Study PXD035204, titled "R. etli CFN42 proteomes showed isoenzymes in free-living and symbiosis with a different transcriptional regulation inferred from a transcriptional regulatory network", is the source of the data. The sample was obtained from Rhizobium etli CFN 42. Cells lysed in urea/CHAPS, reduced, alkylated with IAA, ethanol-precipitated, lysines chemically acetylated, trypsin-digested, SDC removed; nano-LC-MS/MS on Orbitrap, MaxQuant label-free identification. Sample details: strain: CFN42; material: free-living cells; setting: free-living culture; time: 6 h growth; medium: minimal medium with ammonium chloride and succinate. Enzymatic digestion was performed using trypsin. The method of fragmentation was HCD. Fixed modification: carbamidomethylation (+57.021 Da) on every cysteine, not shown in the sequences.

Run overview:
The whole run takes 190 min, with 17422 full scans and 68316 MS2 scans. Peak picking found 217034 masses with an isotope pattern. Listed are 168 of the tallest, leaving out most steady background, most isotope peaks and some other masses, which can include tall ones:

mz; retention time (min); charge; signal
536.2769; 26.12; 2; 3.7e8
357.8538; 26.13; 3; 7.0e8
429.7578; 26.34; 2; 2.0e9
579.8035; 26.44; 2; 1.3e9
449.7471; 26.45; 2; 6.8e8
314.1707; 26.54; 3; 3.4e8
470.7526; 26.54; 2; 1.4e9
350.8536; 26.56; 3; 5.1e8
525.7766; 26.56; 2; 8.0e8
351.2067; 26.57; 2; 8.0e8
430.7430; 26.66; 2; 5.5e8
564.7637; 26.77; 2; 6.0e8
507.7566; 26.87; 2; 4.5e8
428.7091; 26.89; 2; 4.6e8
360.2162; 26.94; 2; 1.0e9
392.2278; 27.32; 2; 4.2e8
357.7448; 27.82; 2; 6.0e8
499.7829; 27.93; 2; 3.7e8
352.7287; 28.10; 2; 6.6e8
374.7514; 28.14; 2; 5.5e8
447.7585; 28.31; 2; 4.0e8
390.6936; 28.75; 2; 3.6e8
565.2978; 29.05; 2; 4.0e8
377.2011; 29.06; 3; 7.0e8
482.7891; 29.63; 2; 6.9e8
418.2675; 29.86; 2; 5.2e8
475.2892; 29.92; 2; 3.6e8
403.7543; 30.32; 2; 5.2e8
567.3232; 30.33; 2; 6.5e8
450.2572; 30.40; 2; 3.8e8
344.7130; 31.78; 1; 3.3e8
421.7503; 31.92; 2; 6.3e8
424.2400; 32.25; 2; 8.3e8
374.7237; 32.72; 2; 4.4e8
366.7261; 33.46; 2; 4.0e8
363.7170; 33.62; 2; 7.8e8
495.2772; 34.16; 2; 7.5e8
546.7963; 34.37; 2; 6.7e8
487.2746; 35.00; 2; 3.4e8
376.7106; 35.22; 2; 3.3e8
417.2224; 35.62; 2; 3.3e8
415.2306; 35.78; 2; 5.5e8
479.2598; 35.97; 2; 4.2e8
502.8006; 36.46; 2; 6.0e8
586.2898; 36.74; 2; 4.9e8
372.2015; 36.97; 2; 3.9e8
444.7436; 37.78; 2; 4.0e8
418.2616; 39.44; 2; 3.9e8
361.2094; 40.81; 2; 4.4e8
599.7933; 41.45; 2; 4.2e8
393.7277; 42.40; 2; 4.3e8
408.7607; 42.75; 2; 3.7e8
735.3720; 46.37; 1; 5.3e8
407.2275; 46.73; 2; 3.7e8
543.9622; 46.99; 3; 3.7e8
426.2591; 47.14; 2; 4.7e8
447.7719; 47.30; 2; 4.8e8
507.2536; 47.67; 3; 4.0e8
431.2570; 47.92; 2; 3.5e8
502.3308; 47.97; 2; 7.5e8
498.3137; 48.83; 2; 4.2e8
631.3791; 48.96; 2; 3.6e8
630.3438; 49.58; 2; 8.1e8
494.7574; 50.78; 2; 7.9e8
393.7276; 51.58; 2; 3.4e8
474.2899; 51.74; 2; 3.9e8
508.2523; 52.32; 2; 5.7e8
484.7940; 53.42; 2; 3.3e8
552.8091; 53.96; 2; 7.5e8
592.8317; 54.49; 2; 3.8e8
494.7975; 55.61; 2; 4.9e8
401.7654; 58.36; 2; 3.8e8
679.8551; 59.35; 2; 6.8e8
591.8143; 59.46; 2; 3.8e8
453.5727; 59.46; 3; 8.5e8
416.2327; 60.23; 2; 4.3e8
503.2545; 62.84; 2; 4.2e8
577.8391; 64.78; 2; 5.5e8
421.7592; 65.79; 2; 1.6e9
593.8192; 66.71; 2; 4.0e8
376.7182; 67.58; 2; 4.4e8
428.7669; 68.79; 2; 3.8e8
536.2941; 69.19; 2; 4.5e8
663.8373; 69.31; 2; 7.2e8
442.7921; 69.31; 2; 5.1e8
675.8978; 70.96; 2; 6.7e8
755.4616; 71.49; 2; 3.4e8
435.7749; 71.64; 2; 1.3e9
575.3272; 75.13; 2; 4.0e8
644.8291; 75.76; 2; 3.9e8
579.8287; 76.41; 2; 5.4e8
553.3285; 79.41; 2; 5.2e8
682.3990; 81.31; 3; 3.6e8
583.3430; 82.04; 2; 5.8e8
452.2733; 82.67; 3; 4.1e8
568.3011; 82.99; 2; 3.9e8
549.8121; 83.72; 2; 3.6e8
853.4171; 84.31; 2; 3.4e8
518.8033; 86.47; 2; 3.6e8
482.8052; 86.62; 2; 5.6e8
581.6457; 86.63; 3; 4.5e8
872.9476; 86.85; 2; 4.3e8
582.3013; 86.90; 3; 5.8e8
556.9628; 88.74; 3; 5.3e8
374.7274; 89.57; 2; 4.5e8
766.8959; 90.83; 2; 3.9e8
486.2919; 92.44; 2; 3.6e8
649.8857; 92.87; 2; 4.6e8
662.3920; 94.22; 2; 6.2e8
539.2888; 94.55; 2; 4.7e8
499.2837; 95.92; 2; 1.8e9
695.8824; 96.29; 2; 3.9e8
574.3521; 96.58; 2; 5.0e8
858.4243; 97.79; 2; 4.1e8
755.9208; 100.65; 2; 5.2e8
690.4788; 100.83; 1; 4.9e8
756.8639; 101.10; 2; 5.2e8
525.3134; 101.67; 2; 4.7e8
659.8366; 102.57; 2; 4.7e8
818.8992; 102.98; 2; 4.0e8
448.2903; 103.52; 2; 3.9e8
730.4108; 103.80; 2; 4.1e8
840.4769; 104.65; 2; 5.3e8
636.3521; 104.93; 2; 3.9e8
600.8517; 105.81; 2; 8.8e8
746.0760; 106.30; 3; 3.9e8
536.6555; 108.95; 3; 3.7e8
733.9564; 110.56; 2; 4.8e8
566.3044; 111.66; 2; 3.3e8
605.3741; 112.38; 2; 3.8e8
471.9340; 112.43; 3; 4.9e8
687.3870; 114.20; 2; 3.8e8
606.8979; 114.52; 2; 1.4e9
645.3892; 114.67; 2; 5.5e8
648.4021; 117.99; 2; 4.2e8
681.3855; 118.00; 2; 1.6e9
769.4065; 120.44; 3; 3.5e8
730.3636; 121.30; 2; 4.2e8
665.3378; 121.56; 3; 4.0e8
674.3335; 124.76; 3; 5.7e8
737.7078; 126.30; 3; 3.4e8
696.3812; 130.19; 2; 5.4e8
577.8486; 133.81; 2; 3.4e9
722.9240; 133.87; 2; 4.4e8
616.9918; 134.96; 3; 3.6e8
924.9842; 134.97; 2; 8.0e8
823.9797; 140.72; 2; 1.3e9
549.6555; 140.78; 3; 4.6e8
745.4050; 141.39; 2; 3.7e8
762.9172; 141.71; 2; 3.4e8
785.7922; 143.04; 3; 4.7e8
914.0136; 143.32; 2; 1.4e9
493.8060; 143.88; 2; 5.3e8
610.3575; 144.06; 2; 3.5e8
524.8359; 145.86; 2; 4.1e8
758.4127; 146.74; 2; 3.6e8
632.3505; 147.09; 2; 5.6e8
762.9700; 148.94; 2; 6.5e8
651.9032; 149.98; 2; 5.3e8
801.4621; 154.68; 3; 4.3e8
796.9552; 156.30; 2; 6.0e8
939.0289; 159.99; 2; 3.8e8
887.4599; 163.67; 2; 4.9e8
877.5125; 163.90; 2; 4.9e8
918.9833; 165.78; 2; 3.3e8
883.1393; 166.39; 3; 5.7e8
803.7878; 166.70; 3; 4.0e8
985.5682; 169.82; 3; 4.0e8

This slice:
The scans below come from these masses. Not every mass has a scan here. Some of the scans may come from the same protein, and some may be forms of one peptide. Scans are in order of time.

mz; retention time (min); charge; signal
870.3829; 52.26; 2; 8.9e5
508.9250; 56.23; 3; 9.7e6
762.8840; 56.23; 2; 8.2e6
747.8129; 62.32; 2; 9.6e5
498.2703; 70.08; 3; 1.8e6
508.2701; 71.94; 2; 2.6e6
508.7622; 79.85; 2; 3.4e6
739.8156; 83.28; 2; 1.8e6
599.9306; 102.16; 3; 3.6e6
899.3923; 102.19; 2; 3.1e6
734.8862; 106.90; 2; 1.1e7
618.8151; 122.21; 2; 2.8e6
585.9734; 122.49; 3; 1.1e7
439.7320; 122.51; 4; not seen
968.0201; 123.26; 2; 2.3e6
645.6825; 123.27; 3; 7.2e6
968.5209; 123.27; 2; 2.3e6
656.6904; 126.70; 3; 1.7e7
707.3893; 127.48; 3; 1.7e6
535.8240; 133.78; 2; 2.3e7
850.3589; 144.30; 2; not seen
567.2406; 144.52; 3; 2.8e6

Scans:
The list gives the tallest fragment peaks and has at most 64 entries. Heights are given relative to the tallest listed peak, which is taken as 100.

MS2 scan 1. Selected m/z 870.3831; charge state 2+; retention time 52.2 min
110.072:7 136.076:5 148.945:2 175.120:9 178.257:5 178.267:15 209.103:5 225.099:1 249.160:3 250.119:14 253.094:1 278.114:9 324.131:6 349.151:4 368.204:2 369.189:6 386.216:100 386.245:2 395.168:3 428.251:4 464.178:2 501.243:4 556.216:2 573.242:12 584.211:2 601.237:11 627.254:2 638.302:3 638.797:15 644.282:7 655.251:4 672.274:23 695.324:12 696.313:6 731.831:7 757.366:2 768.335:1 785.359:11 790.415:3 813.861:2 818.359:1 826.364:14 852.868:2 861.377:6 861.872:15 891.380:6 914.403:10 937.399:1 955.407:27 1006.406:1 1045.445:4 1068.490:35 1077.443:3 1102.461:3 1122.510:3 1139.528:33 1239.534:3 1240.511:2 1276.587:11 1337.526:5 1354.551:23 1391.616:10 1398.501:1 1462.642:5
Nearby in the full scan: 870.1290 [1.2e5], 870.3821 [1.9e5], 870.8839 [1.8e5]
Peaks accounted for: {"175.120": "y1", "386.216": "y3", "501.243": "y4", "638.302": "y5", "695.324": "y6", "826.364": "y7", "955.407": "y8", "1068.490": "y9", "1139.528": "y10", "1276.587": "y11", "638.797": "y11²⁺", "1391.616": "y12", "696.313": "y12²⁺", "1462.642": "y13", "731.831": "y13²⁺", "278.114": "b2", "349.151": "b3", "464.178": "b4", "601.237": "b5", "672.274": "b6", "785.359": "b7", "914.403": "b8", "1045.445": "b9", "1102.461": "b10", "1239.534": "b11", "1354.551": "b12", "368.204": "y3-H2O", "369.189": "y3-NH3", "937.399": "y8-H2O", "1122.510": "y10-NH3", "584.211": "b5-NH3", "655.251": "b6-NH3", "768.335": "b7-NH3", "1337.526": "b12-NH3", "250.119": "a2", "573.242": "a5", "644.282": "a6", "757.366": "a7", "861.377": "parent-H2O²⁺", "861.872": "parent-NH3²⁺", "209.103": "internal-HA", "225.099": "internal-DH-CO", "253.094": "internal-DH", "324.131": "internal-ADH", "395.168": "internal-ADHA", "110.072": "imm(H)", "136.076": "imm(Y)"}
Candidate peptides:
* NYADHAIEMGHDPNR - 99%
Protein: Probable fumarylpyruvate hydrolase protein (RHE_CH02701, Q2K6R4)

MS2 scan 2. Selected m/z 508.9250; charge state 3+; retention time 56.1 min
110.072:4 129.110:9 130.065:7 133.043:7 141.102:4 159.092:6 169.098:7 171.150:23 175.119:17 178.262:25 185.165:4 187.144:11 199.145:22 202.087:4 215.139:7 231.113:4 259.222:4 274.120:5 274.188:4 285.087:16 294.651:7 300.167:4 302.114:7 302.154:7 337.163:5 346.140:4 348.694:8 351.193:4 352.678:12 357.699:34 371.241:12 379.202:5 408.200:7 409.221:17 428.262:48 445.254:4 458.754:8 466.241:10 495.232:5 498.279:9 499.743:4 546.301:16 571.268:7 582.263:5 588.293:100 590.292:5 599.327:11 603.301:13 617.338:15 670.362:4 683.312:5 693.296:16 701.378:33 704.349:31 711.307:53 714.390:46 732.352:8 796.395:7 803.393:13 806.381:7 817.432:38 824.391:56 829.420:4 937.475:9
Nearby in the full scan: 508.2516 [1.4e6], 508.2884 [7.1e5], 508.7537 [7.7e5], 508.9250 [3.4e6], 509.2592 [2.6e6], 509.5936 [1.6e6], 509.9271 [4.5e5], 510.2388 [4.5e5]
Peaks accounted for: {"175.119": "y1", "274.188": "y2", "371.241": "y3", "428.262": "y4", "588.293": "y5", "294.651": "y5²⁺", "701.378": "y6", "351.193": "y6²⁺", "337.163": "b4", "408.200": "b5", "495.232": "b6", "582.263": "b7", "711.307": "b8", "824.391": "b9", "937.475": "b10", "571.268": "y5-NH3", "693.296": "b8-H2O", "806.381": "b9-H2O", "683.312": "a8", "796.395": "a9", "274.120": "internal-IC", "110.072": "imm(H)", "133.043": "imm(C(cam))"}
Candidate peptides:
* AAGHASSEIICGPVR - 99%
Protein: Two-component response regulator protein (feuP, Q2KAP5)

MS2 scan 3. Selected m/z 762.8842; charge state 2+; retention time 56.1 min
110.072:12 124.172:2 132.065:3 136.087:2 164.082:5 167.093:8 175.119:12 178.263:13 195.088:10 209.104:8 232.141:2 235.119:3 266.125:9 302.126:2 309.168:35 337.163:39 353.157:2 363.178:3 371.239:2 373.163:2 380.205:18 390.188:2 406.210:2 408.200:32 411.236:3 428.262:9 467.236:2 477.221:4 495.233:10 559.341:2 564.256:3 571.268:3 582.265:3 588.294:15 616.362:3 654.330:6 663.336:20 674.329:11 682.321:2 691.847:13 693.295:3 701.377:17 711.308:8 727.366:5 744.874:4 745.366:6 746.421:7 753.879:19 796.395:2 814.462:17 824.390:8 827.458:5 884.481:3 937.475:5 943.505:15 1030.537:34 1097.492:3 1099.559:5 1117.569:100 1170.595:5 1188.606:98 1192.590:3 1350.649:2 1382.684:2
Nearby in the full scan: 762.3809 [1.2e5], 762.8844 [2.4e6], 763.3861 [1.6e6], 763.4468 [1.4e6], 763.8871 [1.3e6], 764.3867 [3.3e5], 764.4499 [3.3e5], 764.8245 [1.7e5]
Same neutral mass as scan 2, at another charge and at about the same time. Recurring here: scan 2's b8, b9, b10, y1, y3, y4, y5 and y6.
Peaks accounted for: {"175.119": "y1", "371.239": "y3", "428.262": "y4", "588.294": "y5", "701.377": "y6", "814.462": "y7", "943.505": "y8", "1030.537": "y9", "1117.569": "y10", "1188.606": "y11", "663.336": "y12²⁺", "1382.684": "y13", "691.847": "y13²⁺", "727.366": "y14²⁺", "337.163": "b4", "408.200": "b5", "495.233": "b6", "582.265": "b7", "711.308": "b8", "824.390": "b9", "937.475": "b10", "1350.649": "b14", "411.236": "y4-NH3", "571.268": "y5-NH3", "1099.559": "y10-H2O", "1170.595": "y11-H2O", "654.330": "y12-H2O²⁺", "390.188": "b5-H2O", "477.221": "b6-H2O", "564.256": "b7-H2O", "693.295": "b8-H2O", "309.168": "a4", "380.205": "a5", "467.236": "a6", "796.395": "a9", "753.879": "parent-H2O²⁺", "167.093": "internal-GH-CO", "195.088": "internal-GH", "209.104": "internal-HA", "266.125": "internal-AGH", "353.157": "internal-GHAS", "110.072": "imm(H)"}
Candidate peptides:
* AAGHASSEIICGPVR - 99%
Protein: Two-component response regulator protein (feuP, Q2KAP5)

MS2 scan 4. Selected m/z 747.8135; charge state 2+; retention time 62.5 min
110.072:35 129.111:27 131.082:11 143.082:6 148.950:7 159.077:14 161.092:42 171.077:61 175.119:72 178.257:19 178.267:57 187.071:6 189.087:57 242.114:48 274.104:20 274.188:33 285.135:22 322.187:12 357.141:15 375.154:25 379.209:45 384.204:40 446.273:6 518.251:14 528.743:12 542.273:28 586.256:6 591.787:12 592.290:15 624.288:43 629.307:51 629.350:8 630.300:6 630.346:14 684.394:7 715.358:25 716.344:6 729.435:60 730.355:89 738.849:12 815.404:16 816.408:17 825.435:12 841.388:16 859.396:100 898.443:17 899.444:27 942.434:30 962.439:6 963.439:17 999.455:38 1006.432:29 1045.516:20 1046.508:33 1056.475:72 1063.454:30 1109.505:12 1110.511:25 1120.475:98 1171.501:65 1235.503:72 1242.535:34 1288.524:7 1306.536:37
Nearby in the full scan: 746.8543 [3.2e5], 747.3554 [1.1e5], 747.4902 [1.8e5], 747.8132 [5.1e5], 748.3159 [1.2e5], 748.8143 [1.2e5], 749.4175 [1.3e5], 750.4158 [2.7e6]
Peaks accounted for: {"175.119": "y1", "322.187": "y2", "379.209": "y3", "542.273": "y4", "629.307": "y5", "730.355": "y6", "859.396": "y7", "1006.432": "y8", "1063.454": "y9", "1120.475": "y10", "1235.503": "y11", "1306.536": "y12", "189.087": "b2", "375.154": "b4", "841.388": "y7-H2O", "942.434": "y8-CH4SO", "999.455": "y9-CH4SO", "1056.475": "y10-CH4SO", "1171.501": "y11-CH4SO", "1242.535": "y12-CH4SO", "1288.524": "y12-H2O", "171.077": "b2-H2O", "242.114": "b3-H2O", "357.141": "b4-H2O", "161.092": "a2", "131.082": "internal-SA-CO", "159.077": "internal-SA", "187.071": "internal-AD", "274.104": "internal-SAD"}
Candidate peptides:
* TSADGGM[Oxidation]ETSYGFR - 99%
Protein: Ubiquinone/menaquinone biosynthesis C-methyltransferase UbiE (ubiE, Q2KDB0)

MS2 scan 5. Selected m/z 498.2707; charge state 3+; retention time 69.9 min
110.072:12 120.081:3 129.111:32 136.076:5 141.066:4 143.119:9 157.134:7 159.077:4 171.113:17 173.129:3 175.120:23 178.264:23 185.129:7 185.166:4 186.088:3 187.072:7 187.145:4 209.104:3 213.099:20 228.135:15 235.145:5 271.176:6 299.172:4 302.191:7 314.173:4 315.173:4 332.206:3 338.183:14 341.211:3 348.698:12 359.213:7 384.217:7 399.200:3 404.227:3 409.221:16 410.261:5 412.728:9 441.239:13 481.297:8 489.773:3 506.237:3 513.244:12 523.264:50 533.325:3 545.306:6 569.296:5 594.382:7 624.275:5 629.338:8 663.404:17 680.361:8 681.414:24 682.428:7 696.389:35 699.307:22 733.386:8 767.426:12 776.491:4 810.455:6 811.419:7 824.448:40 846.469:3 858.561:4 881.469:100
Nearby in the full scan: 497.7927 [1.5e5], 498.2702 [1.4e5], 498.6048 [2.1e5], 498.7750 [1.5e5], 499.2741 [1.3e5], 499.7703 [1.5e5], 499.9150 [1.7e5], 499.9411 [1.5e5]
Peaks accounted for: nothing assigned
Candidate peptides: no reliable match

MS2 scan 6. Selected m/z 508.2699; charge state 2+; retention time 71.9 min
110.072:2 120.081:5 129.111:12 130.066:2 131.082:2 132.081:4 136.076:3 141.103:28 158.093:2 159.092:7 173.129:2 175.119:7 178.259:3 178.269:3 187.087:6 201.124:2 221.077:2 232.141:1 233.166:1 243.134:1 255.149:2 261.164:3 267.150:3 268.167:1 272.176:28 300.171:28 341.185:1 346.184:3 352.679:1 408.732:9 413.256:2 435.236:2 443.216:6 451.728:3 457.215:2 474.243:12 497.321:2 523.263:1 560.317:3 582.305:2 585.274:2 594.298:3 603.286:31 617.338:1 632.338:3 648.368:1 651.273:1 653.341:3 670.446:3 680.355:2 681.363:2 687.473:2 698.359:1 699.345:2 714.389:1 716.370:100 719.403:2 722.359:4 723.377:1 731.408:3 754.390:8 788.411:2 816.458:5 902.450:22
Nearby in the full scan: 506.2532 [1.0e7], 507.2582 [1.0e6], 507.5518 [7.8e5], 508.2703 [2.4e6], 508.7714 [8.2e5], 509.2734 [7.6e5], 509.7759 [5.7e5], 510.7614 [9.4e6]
Peaks accounted for: {"175.119": "y1", "232.141": "y2", "346.184": "y3", "474.243": "y4", "603.286": "y5", "716.370": "y6", "902.450": "y7", "451.728": "y7²⁺", "300.171": "b2", "413.256": "b3", "158.093": "y1-NH3", "457.215": "y4-NH3", "585.274": "y5-H2O", "698.359": "y6-H2O", "699.345": "y6-NH3", "443.216": "y7-NH3²⁺", "272.176": "a2", "243.134": "internal-LE", "159.092": "imm(W)"}
Candidate peptides:
* IWLEQNGR - 99%
Protein: Probable fumarylpyruvate hydrolase protein (RHE_CH02701, Q2K6R4)

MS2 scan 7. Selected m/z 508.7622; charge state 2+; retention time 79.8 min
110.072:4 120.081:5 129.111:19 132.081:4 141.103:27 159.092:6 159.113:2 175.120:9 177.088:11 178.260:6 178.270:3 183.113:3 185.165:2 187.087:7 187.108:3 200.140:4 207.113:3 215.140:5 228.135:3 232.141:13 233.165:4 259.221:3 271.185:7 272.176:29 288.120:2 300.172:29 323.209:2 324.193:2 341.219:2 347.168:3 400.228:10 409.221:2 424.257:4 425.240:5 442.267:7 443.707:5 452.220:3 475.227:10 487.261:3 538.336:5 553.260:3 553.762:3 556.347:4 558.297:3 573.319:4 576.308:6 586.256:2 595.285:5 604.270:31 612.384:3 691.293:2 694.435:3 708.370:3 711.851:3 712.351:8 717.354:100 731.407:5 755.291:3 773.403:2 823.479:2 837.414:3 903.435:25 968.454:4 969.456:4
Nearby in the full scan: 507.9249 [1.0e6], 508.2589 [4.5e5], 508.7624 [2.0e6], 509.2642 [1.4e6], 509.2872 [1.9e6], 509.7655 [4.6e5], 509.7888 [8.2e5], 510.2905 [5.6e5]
Against scan 6, this peptide measures about 0.98 Da heavier. The peaks in common include scan 6's b2, y1 and y2. Moved by the same mass: scan 6's y3 to 347.168, y4 to 475.227, y5 to 604.270, y6 to 717.354, y7 to 903.435.
Peaks accounted for: {"175.120": "y1", "232.141": "y2", "347.168": "y3", "475.227": "y4", "604.270": "y5", "717.354": "y6", "903.435": "y7", "452.220": "y7²⁺", "300.172": "b2", "586.256": "y5-H2O", "443.707": "y7-NH3²⁺", "272.176": "a2", "159.092": "imm(W)"}
Candidate peptides:
* IWLEQN[Deamidated]GR - 99%
Protein: Probable fumarylpyruvate hydrolase protein (RHE_CH02701, Q2K6R4)

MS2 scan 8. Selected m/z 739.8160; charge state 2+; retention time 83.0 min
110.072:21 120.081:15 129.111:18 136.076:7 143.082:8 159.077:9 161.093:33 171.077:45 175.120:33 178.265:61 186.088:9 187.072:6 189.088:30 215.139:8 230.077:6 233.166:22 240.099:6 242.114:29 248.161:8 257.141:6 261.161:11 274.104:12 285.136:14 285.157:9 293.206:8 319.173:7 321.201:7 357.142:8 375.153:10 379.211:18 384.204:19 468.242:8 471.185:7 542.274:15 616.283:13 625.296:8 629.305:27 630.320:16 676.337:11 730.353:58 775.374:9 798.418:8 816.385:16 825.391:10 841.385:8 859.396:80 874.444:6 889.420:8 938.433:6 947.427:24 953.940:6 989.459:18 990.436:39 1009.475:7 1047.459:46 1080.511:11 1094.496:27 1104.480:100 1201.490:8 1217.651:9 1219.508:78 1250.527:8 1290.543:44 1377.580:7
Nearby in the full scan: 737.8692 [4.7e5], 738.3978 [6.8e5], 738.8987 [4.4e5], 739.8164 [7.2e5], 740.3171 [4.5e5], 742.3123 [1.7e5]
Against scan 4, the neutral mass is about 15.99 Da lighter. Recurring here: that scan's b2, b4, y1, y3, y4, y5, y6 and y7. Shifted by that mass: scan 4's y8 to 990.436, y9 to 1047.459, y10 to 1104.480, y11 to 1219.508, y12 to 1290.543.
Peaks accounted for: {"175.120": "y1", "379.211": "y3", "542.274": "y4", "629.305": "y5", "730.353": "y6", "859.396": "y7", "990.436": "y8", "1047.459": "y9", "1104.480": "y10", "1219.508": "y11", "1290.543": "y12", "1377.580": "y13", "189.088": "b2", "375.153": "b4", "841.385": "y7-H2O", "1201.490": "y11-H2O", "171.077": "b2-H2O", "242.114": "b3-H2O", "357.142": "b4-H2O", "471.185": "b6-H2O", "161.093": "a2", "159.077": "internal-SA", "187.072": "internal-AD", "230.077": "internal-DGG", "274.104": "internal-SAD", "120.081": "imm(F)", "136.076": "imm(Y)"}
Candidate peptides:
* TSADGGMETSYGFR - 99%
Protein: Ubiquinone/menaquinone biosynthesis C-methyltransferase UbiE (ubiE, Q2KDB0)

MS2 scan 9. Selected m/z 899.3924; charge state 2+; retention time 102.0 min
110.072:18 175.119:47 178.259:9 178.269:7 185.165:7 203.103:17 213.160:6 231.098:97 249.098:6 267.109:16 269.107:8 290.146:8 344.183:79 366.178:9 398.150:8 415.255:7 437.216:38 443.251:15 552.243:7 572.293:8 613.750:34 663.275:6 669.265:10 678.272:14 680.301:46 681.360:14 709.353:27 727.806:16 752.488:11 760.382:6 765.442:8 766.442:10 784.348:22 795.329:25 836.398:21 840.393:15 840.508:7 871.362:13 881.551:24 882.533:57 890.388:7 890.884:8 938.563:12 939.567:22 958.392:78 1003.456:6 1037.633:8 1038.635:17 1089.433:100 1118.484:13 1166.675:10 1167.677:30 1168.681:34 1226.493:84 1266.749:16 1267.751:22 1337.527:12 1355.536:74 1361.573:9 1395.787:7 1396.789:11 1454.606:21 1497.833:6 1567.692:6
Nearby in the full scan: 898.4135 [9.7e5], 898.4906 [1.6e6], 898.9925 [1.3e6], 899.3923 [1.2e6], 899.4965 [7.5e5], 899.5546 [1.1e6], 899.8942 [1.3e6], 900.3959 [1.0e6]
Peaks accounted for: {"175.119": "y1", "290.146": "y2", "437.216": "y3", "552.243": "y4", "680.301": "y5", "795.329": "y6", "958.392": "y7", "1089.433": "y8", "1226.493": "y9", "613.750": "y9²⁺", "1355.536": "y10", "678.272": "y10²⁺", "1454.606": "y11", "727.806": "y11²⁺", "1567.692": "y12", "784.348": "y12²⁺", "231.098": "b2", "344.183": "b3", "443.251": "b4", "572.293": "b5", "709.353": "b6", "840.393": "b7", "1003.456": "b8", "1118.484": "b9", "1361.573": "b11", "663.275": "y5-NH3", "1337.527": "y10-H2O", "669.265": "y10-H2O²⁺", "203.103": "a2", "415.255": "a4", "681.360": "a6", "890.388": "parent-H2O²⁺", "890.884": "parent-NH3²⁺", "185.165": "internal-LV-CO", "213.160": "internal-LV", "249.098": "internal-EH-H2O", "267.109": "internal-EH", "269.107": "internal-HM", "366.178": "internal-VEH", "398.150": "internal-EHM", "110.072": "imm(H)"}
Candidate peptides:
* TELVEHMYDQDFDR - 99%
Protein: Two-component response regulator protein (feuP, Q2KAP5)

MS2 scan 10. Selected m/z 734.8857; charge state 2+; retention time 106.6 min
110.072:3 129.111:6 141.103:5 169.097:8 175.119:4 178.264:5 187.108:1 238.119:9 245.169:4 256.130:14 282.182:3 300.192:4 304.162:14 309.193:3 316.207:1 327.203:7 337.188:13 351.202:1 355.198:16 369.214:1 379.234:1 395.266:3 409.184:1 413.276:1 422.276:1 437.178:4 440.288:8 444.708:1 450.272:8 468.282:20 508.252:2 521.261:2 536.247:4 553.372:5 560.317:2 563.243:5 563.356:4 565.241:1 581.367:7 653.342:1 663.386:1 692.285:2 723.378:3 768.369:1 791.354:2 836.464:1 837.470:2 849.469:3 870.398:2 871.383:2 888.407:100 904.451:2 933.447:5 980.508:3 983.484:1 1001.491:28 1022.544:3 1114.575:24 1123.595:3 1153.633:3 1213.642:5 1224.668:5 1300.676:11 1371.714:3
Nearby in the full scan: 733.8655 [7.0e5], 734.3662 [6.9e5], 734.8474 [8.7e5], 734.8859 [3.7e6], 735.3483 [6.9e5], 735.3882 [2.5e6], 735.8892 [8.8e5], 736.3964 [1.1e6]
Peaks accounted for: {"175.119": "y1", "304.162": "y2", "563.243": "y5", "692.285": "y6", "791.354": "y7", "888.407": "y8", "444.708": "y8²⁺", "1001.491": "y9", "1114.575": "y10", "1213.642": "y11", "1300.676": "y12", "1371.714": "y13", "169.097": "b2", "256.130": "b3", "355.198": "b4", "468.282": "b5", "581.367": "b6", "870.398": "y8-H2O", "871.383": "y8-NH3", "983.484": "y9-H2O", "238.119": "b3-H2O", "337.188": "b4-H2O", "450.272": "b5-H2O", "563.356": "b6-H2O", "141.103": "a2", "327.203": "a4", "440.288": "a5", "553.372": "a6", "187.108": "internal-SV", "282.182": "internal-SVL-H2O", "300.192": "internal-SVL", "413.276": "internal-SVLL"}
Candidate peptides:
* PASVLLPVEGSDER - 99%
Protein: Probable fumarylpyruvate hydrolase protein (RHE_CH02701, Q2K6R4)

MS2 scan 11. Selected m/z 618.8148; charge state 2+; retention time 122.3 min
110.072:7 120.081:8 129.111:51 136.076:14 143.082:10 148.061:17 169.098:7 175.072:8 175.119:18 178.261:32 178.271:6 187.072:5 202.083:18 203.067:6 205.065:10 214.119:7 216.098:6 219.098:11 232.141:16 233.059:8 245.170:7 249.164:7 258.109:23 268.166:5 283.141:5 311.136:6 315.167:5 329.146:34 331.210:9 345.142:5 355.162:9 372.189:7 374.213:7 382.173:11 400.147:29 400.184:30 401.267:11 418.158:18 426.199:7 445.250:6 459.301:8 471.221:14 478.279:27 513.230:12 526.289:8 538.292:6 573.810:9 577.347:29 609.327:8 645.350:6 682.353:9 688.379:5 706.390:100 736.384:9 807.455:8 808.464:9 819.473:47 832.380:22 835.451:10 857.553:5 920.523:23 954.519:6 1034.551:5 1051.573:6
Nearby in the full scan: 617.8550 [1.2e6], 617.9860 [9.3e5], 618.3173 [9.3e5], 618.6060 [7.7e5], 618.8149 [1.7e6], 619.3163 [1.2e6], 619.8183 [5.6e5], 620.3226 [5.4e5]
Peaks accounted for: {"175.119": "y1", "232.141": "y2", "331.210": "y3", "478.279": "y4", "577.347": "y5", "706.390": "y6", "819.473": "y7", "920.523": "y8", "203.067": "b2", "418.158": "b4", "688.379": "y6-H2O", "400.147": "b4-H2O", "513.230": "b5-H2O", "175.072": "a2", "202.083": "internal-SN", "216.098": "internal-NT", "120.081": "imm(F)"}
Candidate peptides:
* DSNTIEVFVGR - 99%
Protein: Two-component response regulator protein (feuP, Q2KAP5)

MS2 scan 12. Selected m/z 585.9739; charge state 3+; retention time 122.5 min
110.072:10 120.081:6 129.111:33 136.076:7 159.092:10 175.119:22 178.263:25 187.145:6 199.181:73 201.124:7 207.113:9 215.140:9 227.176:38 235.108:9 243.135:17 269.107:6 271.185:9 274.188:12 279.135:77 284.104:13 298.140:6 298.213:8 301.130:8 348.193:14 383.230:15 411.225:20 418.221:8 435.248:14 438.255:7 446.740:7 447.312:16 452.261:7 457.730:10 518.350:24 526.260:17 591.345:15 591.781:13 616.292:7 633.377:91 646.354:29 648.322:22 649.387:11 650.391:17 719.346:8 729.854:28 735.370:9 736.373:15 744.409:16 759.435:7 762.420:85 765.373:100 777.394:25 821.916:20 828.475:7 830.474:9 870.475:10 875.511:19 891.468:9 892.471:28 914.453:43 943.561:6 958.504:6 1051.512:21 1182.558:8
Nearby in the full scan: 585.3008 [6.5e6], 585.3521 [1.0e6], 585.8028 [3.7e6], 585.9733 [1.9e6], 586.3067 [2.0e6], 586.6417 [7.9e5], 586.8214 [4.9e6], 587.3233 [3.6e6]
Peaks accounted for: {"175.119": "y1", "646.354": "y6", "777.394": "y7", "914.453": "y8", "457.730": "y8²⁺", "1051.512": "y9", "526.260": "y9²⁺", "1182.558": "y10", "591.781": "y10²⁺", "648.322": "y11²⁺", "729.854": "y12²⁺", "765.373": "y13²⁺", "821.916": "y14²⁺", "227.176": "b2", "298.213": "b3", "199.181": "a2", "348.193": "internal-LAY", "110.072": "imm(H)", "136.076": "imm(Y)"}
Candidate peptides:
* LLAYLMHHMGEVVSR - 99%
Protein: Two-component response regulator protein (feuP, Q2KAP5)

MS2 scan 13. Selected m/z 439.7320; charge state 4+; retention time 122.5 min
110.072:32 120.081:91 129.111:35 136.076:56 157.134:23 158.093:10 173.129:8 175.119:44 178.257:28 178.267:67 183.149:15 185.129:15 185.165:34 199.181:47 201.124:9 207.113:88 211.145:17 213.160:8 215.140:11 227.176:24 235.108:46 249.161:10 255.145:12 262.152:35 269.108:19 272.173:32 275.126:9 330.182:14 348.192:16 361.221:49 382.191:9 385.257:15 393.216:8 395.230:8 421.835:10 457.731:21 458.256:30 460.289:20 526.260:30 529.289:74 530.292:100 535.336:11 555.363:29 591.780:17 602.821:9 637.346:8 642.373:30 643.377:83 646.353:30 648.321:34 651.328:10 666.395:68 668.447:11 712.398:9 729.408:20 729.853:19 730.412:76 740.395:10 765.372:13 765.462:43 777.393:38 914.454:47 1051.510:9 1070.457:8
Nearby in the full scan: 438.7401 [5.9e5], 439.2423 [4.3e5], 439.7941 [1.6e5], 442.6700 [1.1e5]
Same neutral mass as scan 12, at another charge and at about the same time. The peaks in common include that scan's y8, y8²⁺, y9, y9²⁺, y10²⁺, y11²⁺, y12²⁺ and y13²⁺.
Peaks accounted for: {"175.119": "y1", "262.152": "y2", "361.221": "y3", "460.289": "y4", "646.353": "y6", "777.393": "y7", "914.454": "y8", "457.731": "y8²⁺", "1051.510": "y9", "526.260": "y9²⁺", "591.780": "y10²⁺", "648.321": "y11²⁺", "729.853": "y12²⁺", "765.372": "y13²⁺", "227.176": "b2", "158.093": "y1-NH3", "199.181": "a2", "382.191": "internal-LMH", "110.072": "imm(H)", "136.076": "imm(Y)"}
Candidate peptides:
* LLAYLMHHMGEVVSR - 99%
Protein: Two-component response regulator protein (feuP, Q2KAP5)
Probably co-isolated: FSIAWPR/2 at m/z 438.74, with b2 235.108, y2 272.173, b3 348.192, y4 529.289, y5 642.373, y6 729.408

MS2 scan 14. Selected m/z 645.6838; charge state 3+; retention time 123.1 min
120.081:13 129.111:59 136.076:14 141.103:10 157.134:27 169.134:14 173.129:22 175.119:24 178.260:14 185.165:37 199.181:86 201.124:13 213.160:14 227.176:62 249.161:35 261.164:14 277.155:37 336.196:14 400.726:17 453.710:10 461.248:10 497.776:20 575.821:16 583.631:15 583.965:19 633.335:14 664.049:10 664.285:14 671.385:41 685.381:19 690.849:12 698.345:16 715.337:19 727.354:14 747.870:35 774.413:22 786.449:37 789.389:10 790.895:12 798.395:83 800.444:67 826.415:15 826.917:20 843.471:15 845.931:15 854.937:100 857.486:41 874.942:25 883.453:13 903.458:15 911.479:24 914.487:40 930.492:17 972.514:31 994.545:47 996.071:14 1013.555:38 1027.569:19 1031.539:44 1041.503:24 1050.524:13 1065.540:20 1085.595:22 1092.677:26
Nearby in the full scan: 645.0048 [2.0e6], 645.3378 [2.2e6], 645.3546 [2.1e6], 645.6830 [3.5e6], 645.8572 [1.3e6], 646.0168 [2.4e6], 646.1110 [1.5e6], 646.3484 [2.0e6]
Peaks accounted for: {"175.119": "y1", "786.449": "y8", "857.486": "y9", "994.545": "y10", "497.776": "y10²⁺", "575.821": "y12²⁺", "633.335": "y13²⁺", "690.849": "y14²⁺", "747.870": "y15²⁺", "798.395": "y16²⁺", "854.937": "y17²⁺", "911.479": "y18²⁺", "227.176": "b2", "789.389": "y16-H2O²⁺", "845.931": "y17-H2O²⁺", "199.181": "a2"}
Candidate peptides:
* ILLTNDDGVHAGGLAALER - 99%
Protein: 5'-nucleotidase SurE (surE, Q2K966)
Probably co-isolated: ALPAGDWHIETAPLTANR/3 at m/z 645.00, with y4 461.248, y6 671.385, y8 843.471, y9 972.514, y10 1085.595

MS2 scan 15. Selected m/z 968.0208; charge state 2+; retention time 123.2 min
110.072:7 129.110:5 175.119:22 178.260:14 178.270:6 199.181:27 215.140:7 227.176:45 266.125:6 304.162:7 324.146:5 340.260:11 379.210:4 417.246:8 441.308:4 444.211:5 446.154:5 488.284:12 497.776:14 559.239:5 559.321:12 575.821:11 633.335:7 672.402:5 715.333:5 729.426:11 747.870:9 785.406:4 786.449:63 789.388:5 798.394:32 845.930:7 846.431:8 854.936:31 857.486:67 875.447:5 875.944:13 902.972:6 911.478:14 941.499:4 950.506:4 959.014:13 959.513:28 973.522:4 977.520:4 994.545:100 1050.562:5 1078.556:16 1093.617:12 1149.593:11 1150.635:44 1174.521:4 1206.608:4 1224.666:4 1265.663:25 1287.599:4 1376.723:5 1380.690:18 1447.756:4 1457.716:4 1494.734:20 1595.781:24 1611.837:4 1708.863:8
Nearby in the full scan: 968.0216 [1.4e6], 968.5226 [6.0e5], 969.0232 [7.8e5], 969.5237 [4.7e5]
The same neutral mass as scan 14, in a different charge state and at about the same time. Shared peaks include that scan's y10, y10²⁺, y12²⁺, y13²⁺, y15²⁺, y16²⁺, y17²⁺ and y18²⁺.
Peaks accounted for: {"175.119": "y1", "304.162": "y2", "417.246": "y3", "488.284": "y4", "559.321": "y5", "672.402": "y6", "729.426": "y7", "786.449": "y8", "857.486": "y9", "994.545": "y10", "497.776": "y10²⁺", "1093.617": "y11", "1150.635": "y12", "575.821": "y12²⁺", "1265.663": "y13", "633.335": "y13²⁺", "1380.690": "y14", "1494.734": "y15", "747.870": "y15²⁺", "1595.781": "y16", "798.394": "y16²⁺", "1708.863": "y17", "854.936": "y17²⁺", "911.478": "y18²⁺", "227.176": "b2", "340.260": "b3", "441.308": "b4", "785.406": "b7", "941.499": "b9", "1078.556": "b10", "1149.593": "b11", "1206.608": "b12", "1376.723": "b14", "1447.756": "b15", "977.520": "y10-NH3", "789.388": "y16-H2O²⁺", "845.930": "y17-H2O²⁺", "846.431": "y17-NH3²⁺", "902.972": "y18-NH3²⁺", "199.181": "a2", "1050.562": "a10", "959.014": "parent-H2O²⁺", "959.513": "parent-NH3²⁺", "215.140": "internal-LT", "266.125": "internal-HAG", "444.211": "internal-LTND", "446.154": "internal-TNDD", "110.072": "imm(H)"}
Candidate peptides:
* ILLTNDDGVHAGGLAALER - 99%
Protein: 5'-nucleotidase SurE (surE, Q2K966)

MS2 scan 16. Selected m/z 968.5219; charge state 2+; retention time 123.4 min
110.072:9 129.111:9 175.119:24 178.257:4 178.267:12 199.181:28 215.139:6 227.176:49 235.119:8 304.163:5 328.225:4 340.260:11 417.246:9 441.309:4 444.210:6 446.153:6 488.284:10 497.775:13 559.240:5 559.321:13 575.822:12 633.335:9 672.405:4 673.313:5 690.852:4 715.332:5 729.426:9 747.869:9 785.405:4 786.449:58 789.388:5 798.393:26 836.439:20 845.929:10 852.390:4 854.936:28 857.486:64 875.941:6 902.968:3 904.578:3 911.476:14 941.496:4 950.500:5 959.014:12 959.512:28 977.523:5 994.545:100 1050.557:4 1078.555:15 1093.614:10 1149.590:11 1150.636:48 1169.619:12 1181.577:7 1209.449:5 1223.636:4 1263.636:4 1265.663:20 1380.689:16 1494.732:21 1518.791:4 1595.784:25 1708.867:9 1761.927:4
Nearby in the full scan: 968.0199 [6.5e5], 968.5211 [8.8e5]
Peaks accounted for: {"175.119": "y1", "304.163": "y2", "417.246": "y3", "488.284": "y4", "559.321": "y5", "672.405": "y6", "729.426": "y7", "786.449": "y8", "857.486": "y9", "994.545": "y10", "497.775": "y10²⁺", "1093.614": "y11", "1150.636": "y12", "575.822": "y12²⁺", "1265.663": "y13", "633.335": "y13²⁺", "1380.689": "y14", "690.852": "y14²⁺", "1494.732": "y15", "747.869": "y15²⁺", "1595.784": "y16", "798.393": "y16²⁺", "1708.867": "y17", "854.936": "y17²⁺", "911.476": "y18²⁺", "227.176": "b2", "340.260": "b3", "441.309": "b4", "785.405": "b7", "941.496": "b9", "1078.555": "b10", "1149.590": "b11", "1263.636": "b13", "1518.791": "b16", "977.523": "y10-NH3", "789.388": "y16-H2O²⁺", "845.929": "y17-H2O²⁺", "902.968": "y18-NH3²⁺", "199.181": "a2", "1050.557": "a10", "959.014": "parent-H2O²⁺", "959.512": "parent-NH3²⁺", "215.139": "internal-LT", "328.225": "internal-LLT", "444.210": "internal-LTND", "446.153": "internal-TNDD", "110.072": "imm(H)"}
Candidate peptides:
* ILLTNDDGVHAGGLAALER with an M+1 precursor - 99%
Protein: 5'-nucleotidase SurE (surE, Q2K966)

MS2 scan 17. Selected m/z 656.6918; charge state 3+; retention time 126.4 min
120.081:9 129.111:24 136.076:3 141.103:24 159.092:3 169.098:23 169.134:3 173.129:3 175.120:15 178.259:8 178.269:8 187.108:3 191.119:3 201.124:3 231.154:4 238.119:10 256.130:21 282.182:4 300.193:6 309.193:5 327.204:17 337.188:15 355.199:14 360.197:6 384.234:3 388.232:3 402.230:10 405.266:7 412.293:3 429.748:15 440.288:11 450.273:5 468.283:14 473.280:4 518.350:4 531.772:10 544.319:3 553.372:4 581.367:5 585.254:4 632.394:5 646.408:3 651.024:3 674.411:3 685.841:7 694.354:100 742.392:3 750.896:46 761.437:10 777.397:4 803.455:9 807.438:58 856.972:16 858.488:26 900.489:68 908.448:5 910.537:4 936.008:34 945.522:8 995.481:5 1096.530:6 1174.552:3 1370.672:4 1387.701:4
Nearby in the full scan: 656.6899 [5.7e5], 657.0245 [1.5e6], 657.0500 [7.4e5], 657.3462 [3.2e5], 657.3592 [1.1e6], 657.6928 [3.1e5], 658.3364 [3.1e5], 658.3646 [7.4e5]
Compared with scan 10, the neutral mass is about 499.30 Da heavier. Recurring here: that scan's b2, b3, b4, b5, b6 and y1. Moved by the same mass, divided by the ion's charge: scan 10's y2 to 803.455 (y6 here), y8 to 1387.701 (y12 here), y8²⁺ to 694.354 (y12²⁺ here).
Peaks accounted for: {"175.120": "y1", "674.411": "y5", "803.455": "y6", "402.230": "y6²⁺", "531.772": "y9²⁺", "1387.701": "y12", "694.354": "y12²⁺", "750.896": "y13²⁺", "807.438": "y14²⁺", "856.972": "y15²⁺", "900.489": "y16²⁺", "936.008": "y17²⁺", "169.098": "b2", "256.130": "b3", "355.199": "b4", "468.283": "b5", "581.367": "b6", "1174.552": "y10-NH3", "1370.672": "y12-NH3", "685.841": "y12-NH3²⁺", "238.119": "b3-H2O", "337.188": "b4-H2O", "450.273": "b5-H2O", "141.103": "a2", "327.204": "a4", "440.288": "a5", "553.372": "a6", "187.108": "internal-SV", "282.182": "internal-SVL-H2O", "300.193": "internal-SVL", "585.254": "internal-PVEGSD", "120.081": "imm(F)"}
Candidate peptides:
* PASVLLPVEGSDERFPVR - 99%
Protein: Probable fumarylpyruvate hydrolase protein (RHE_CH02701, Q2K6R4)

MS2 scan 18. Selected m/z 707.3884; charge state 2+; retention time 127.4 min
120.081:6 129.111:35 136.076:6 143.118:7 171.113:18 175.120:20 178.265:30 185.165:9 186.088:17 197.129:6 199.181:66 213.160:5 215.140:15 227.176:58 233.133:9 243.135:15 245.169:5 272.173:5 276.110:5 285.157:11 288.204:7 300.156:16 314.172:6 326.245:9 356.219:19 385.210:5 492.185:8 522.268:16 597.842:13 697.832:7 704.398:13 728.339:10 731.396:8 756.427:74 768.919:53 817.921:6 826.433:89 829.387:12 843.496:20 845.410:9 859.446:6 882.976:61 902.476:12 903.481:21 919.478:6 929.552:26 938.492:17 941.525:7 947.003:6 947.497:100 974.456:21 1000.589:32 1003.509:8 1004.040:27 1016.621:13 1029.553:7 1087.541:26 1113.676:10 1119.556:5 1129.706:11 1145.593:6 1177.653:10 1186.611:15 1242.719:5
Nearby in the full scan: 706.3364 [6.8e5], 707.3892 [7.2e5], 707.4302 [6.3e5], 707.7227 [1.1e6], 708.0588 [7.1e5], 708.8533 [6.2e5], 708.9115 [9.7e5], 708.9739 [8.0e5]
Peaks accounted for: {"175.120": "y1", "845.410": "y7", "974.456": "y8", "1087.541": "y9", "1186.611": "y10", "227.176": "b2", "326.245": "b3", "199.181": "a2"}
Candidate peptides:
* ILVIEDDVNLNR with an M+1 precursor - 60%
Protein: Two-component response regulator protein (feuP, Q2KAP5), if the peptide is right

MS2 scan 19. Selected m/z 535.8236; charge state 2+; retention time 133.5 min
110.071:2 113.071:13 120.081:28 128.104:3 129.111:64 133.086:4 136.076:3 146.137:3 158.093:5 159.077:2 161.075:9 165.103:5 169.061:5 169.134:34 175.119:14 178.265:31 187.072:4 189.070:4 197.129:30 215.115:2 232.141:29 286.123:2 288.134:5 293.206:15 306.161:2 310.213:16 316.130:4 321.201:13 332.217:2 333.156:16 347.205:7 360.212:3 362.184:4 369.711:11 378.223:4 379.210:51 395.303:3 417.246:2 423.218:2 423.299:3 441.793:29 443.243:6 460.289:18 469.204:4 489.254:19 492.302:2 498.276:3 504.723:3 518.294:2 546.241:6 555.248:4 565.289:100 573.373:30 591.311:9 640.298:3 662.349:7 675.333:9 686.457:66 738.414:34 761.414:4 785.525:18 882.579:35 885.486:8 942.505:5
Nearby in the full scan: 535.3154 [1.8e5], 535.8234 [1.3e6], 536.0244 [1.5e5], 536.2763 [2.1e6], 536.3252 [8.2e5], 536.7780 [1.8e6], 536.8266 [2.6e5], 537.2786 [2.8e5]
Peaks accounted for: {"175.119": "y1", "347.205": "y3", "460.289": "y4", "573.373": "y5", "686.457": "y6", "785.525": "y7", "882.579": "y8", "441.793": "y8²⁺", "189.070": "b2", "286.123": "b3", "498.276": "b5", "158.093": "y1-NH3", "161.075": "a2", "310.213": "internal-PVL", "423.299": "internal-PVLI"}
Candidate peptides:
* GMPVLILTAR - 99%
Protein: Two-component response regulator protein (feuP, Q2KAP5)

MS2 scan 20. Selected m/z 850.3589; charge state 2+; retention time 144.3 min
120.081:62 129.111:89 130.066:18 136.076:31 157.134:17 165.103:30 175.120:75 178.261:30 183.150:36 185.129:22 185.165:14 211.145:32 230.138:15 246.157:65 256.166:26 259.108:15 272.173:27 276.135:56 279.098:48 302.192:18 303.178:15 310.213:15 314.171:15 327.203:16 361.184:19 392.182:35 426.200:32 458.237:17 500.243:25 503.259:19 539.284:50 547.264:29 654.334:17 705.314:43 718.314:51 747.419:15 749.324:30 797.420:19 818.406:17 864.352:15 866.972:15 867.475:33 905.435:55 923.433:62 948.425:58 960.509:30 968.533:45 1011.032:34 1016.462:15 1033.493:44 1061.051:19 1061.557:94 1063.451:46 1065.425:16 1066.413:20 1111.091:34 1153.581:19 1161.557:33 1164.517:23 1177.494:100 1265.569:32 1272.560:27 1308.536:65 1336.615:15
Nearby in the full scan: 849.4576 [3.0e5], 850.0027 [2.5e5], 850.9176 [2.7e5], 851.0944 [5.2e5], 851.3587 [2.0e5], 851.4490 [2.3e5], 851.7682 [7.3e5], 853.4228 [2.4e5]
Peaks accounted for: {"175.120": "y1", "500.243": "y4", "718.314": "y6", "948.425": "y8", "1063.451": "y9", "1177.494": "y10", "1308.536": "y11", "279.098": "b2", "392.182": "b3", "136.076": "imm(Y)"}
Candidate peptides:
* YDIMNDVMSMGMHR - 99%
Protein: Ubiquinone/menaquinone biosynthesis C-methyltransferase UbiE (ubiE, Q2KDB0)

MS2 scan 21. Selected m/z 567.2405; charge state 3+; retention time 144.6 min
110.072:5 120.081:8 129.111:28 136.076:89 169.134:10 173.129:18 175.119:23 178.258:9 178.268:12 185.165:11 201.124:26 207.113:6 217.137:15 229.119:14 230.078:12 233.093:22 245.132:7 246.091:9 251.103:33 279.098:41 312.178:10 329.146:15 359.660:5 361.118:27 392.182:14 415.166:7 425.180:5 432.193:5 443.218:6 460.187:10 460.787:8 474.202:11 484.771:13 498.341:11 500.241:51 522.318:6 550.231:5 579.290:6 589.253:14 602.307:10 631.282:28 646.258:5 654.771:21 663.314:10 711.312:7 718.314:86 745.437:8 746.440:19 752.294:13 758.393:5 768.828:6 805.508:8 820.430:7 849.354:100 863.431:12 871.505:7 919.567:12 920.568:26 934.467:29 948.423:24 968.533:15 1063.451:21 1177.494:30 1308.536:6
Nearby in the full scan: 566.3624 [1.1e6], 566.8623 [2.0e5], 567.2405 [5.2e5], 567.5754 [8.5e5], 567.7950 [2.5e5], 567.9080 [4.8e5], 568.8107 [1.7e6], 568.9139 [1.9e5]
The same neutral mass as scan 20, at another charge and at about the same time. The peaks in common include scan 20's b3, y1, y4, y6, y8, y9, y10 and y11.
Peaks accounted for: {"175.119": "y1", "312.178": "y2", "443.218": "y3", "500.241": "y4", "631.282": "y5", "718.314": "y6", "359.660": "y6²⁺", "849.354": "y7", "425.180": "y7²⁺", "948.423": "y8", "1063.451": "y9", "1177.494": "y10", "589.253": "y10²⁺", "1308.536": "y11", "654.771": "y11²⁺", "711.312": "y12²⁺", "768.828": "y13²⁺", "279.098": "b2", "392.182": "b3", "752.294": "b6", "646.258": "y11-NH3²⁺", "251.103": "a2", "201.124": "internal-DI-CO", "217.137": "internal-IM-CO", "229.119": "internal-DI", "230.078": "internal-ND", "245.132": "internal-IM", "246.091": "internal-MN", "329.146": "internal-NDV", "361.118": "internal-MND", "460.187": "internal-MNDV", "474.202": "internal-DIMN", "110.072": "imm(H)", "136.076": "imm(Y)"}
Candidate peptides:
* YDIMNDVMSMGMHR - 99%
Protein: Ubiquinone/menaquinone biosynthesis C-methyltransferase UbiE (ubiE, Q2KDB0)

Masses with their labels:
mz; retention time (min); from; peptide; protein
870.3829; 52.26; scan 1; NYADHAIEMGHDPNR; Probable fumarylpyruvate hydrolase protein (Q2K6R4)
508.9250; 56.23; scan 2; AAGHASSEIICGPVR; feuP
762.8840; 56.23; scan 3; AAGHASSEIICGPVR; feuP
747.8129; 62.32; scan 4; TSADGGM[Oxidation]ETSYGFR; ubiE
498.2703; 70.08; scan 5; unlabelled; -
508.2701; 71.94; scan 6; IWLEQNGR; Probable fumarylpyruvate hydrolase protein (Q2K6R4)
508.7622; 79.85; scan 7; IWLEQN[Deamidated]GR; Probable fumarylpyruvate hydrolase protein (Q2K6R4)
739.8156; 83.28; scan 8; TSADGGMETSYGFR; ubiE
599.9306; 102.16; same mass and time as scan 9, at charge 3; TELVEHMYDQDFDR; feuP
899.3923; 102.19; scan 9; TELVEHMYDQDFDR; feuP
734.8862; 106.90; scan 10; PASVLLPVEGSDER; Probable fumarylpyruvate hydrolase protein (Q2K6R4)
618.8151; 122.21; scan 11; DSNTIEVFVGR; feuP
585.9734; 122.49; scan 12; LLAYLMHHMGEVVSR; feuP
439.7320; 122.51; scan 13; LLAYLMHHMGEVVSR; feuP
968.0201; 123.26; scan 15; ILLTNDDGVHAGGLAALER; surE
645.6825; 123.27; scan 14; ILLTNDDGVHAGGLAALER; surE
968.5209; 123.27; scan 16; ILLTNDDGVHAGGLAALER with an M+1 precursor; surE
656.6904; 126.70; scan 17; PASVLLPVEGSDERFPVR; Probable fumarylpyruvate hydrolase protein (Q2K6R4)
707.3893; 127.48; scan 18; ILVIEDDVNLNR with an M+1 precursor (uncertain); feuP, if the peptide is right
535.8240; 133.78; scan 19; GMPVLILTAR; feuP
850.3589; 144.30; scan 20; YDIMNDVMSMGMHR; ubiE
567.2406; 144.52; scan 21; YDIMNDVMSMGMHR; ubiE

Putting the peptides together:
- Scans 1, 6, 7, 10 and 17: 4 peptides of Probable fumarylpyruvate hydrolase protein (RHE_CH02701, Q2K6R4). These scans cover residues 11-28, 36-50 and 159-166 of its 231 residues.
- Scans 2, 3, 9, 11, 12, 13 and 19: 5 peptides of Two-component response regulator protein (feuP, Q2KAP5). These scans cover residues 72-81, 119-133 and 157-196 of its 223 residues. Scan 18 may belong here too.
- Scans 4, 8, 20 and 21: 2 peptides of Ubiquinone/menaquinone biosynthesis C-methyltransferase UbiE (ubiE, Q2KDB0). These scans cover residues 6-19 and 41-54 of its 258 residues.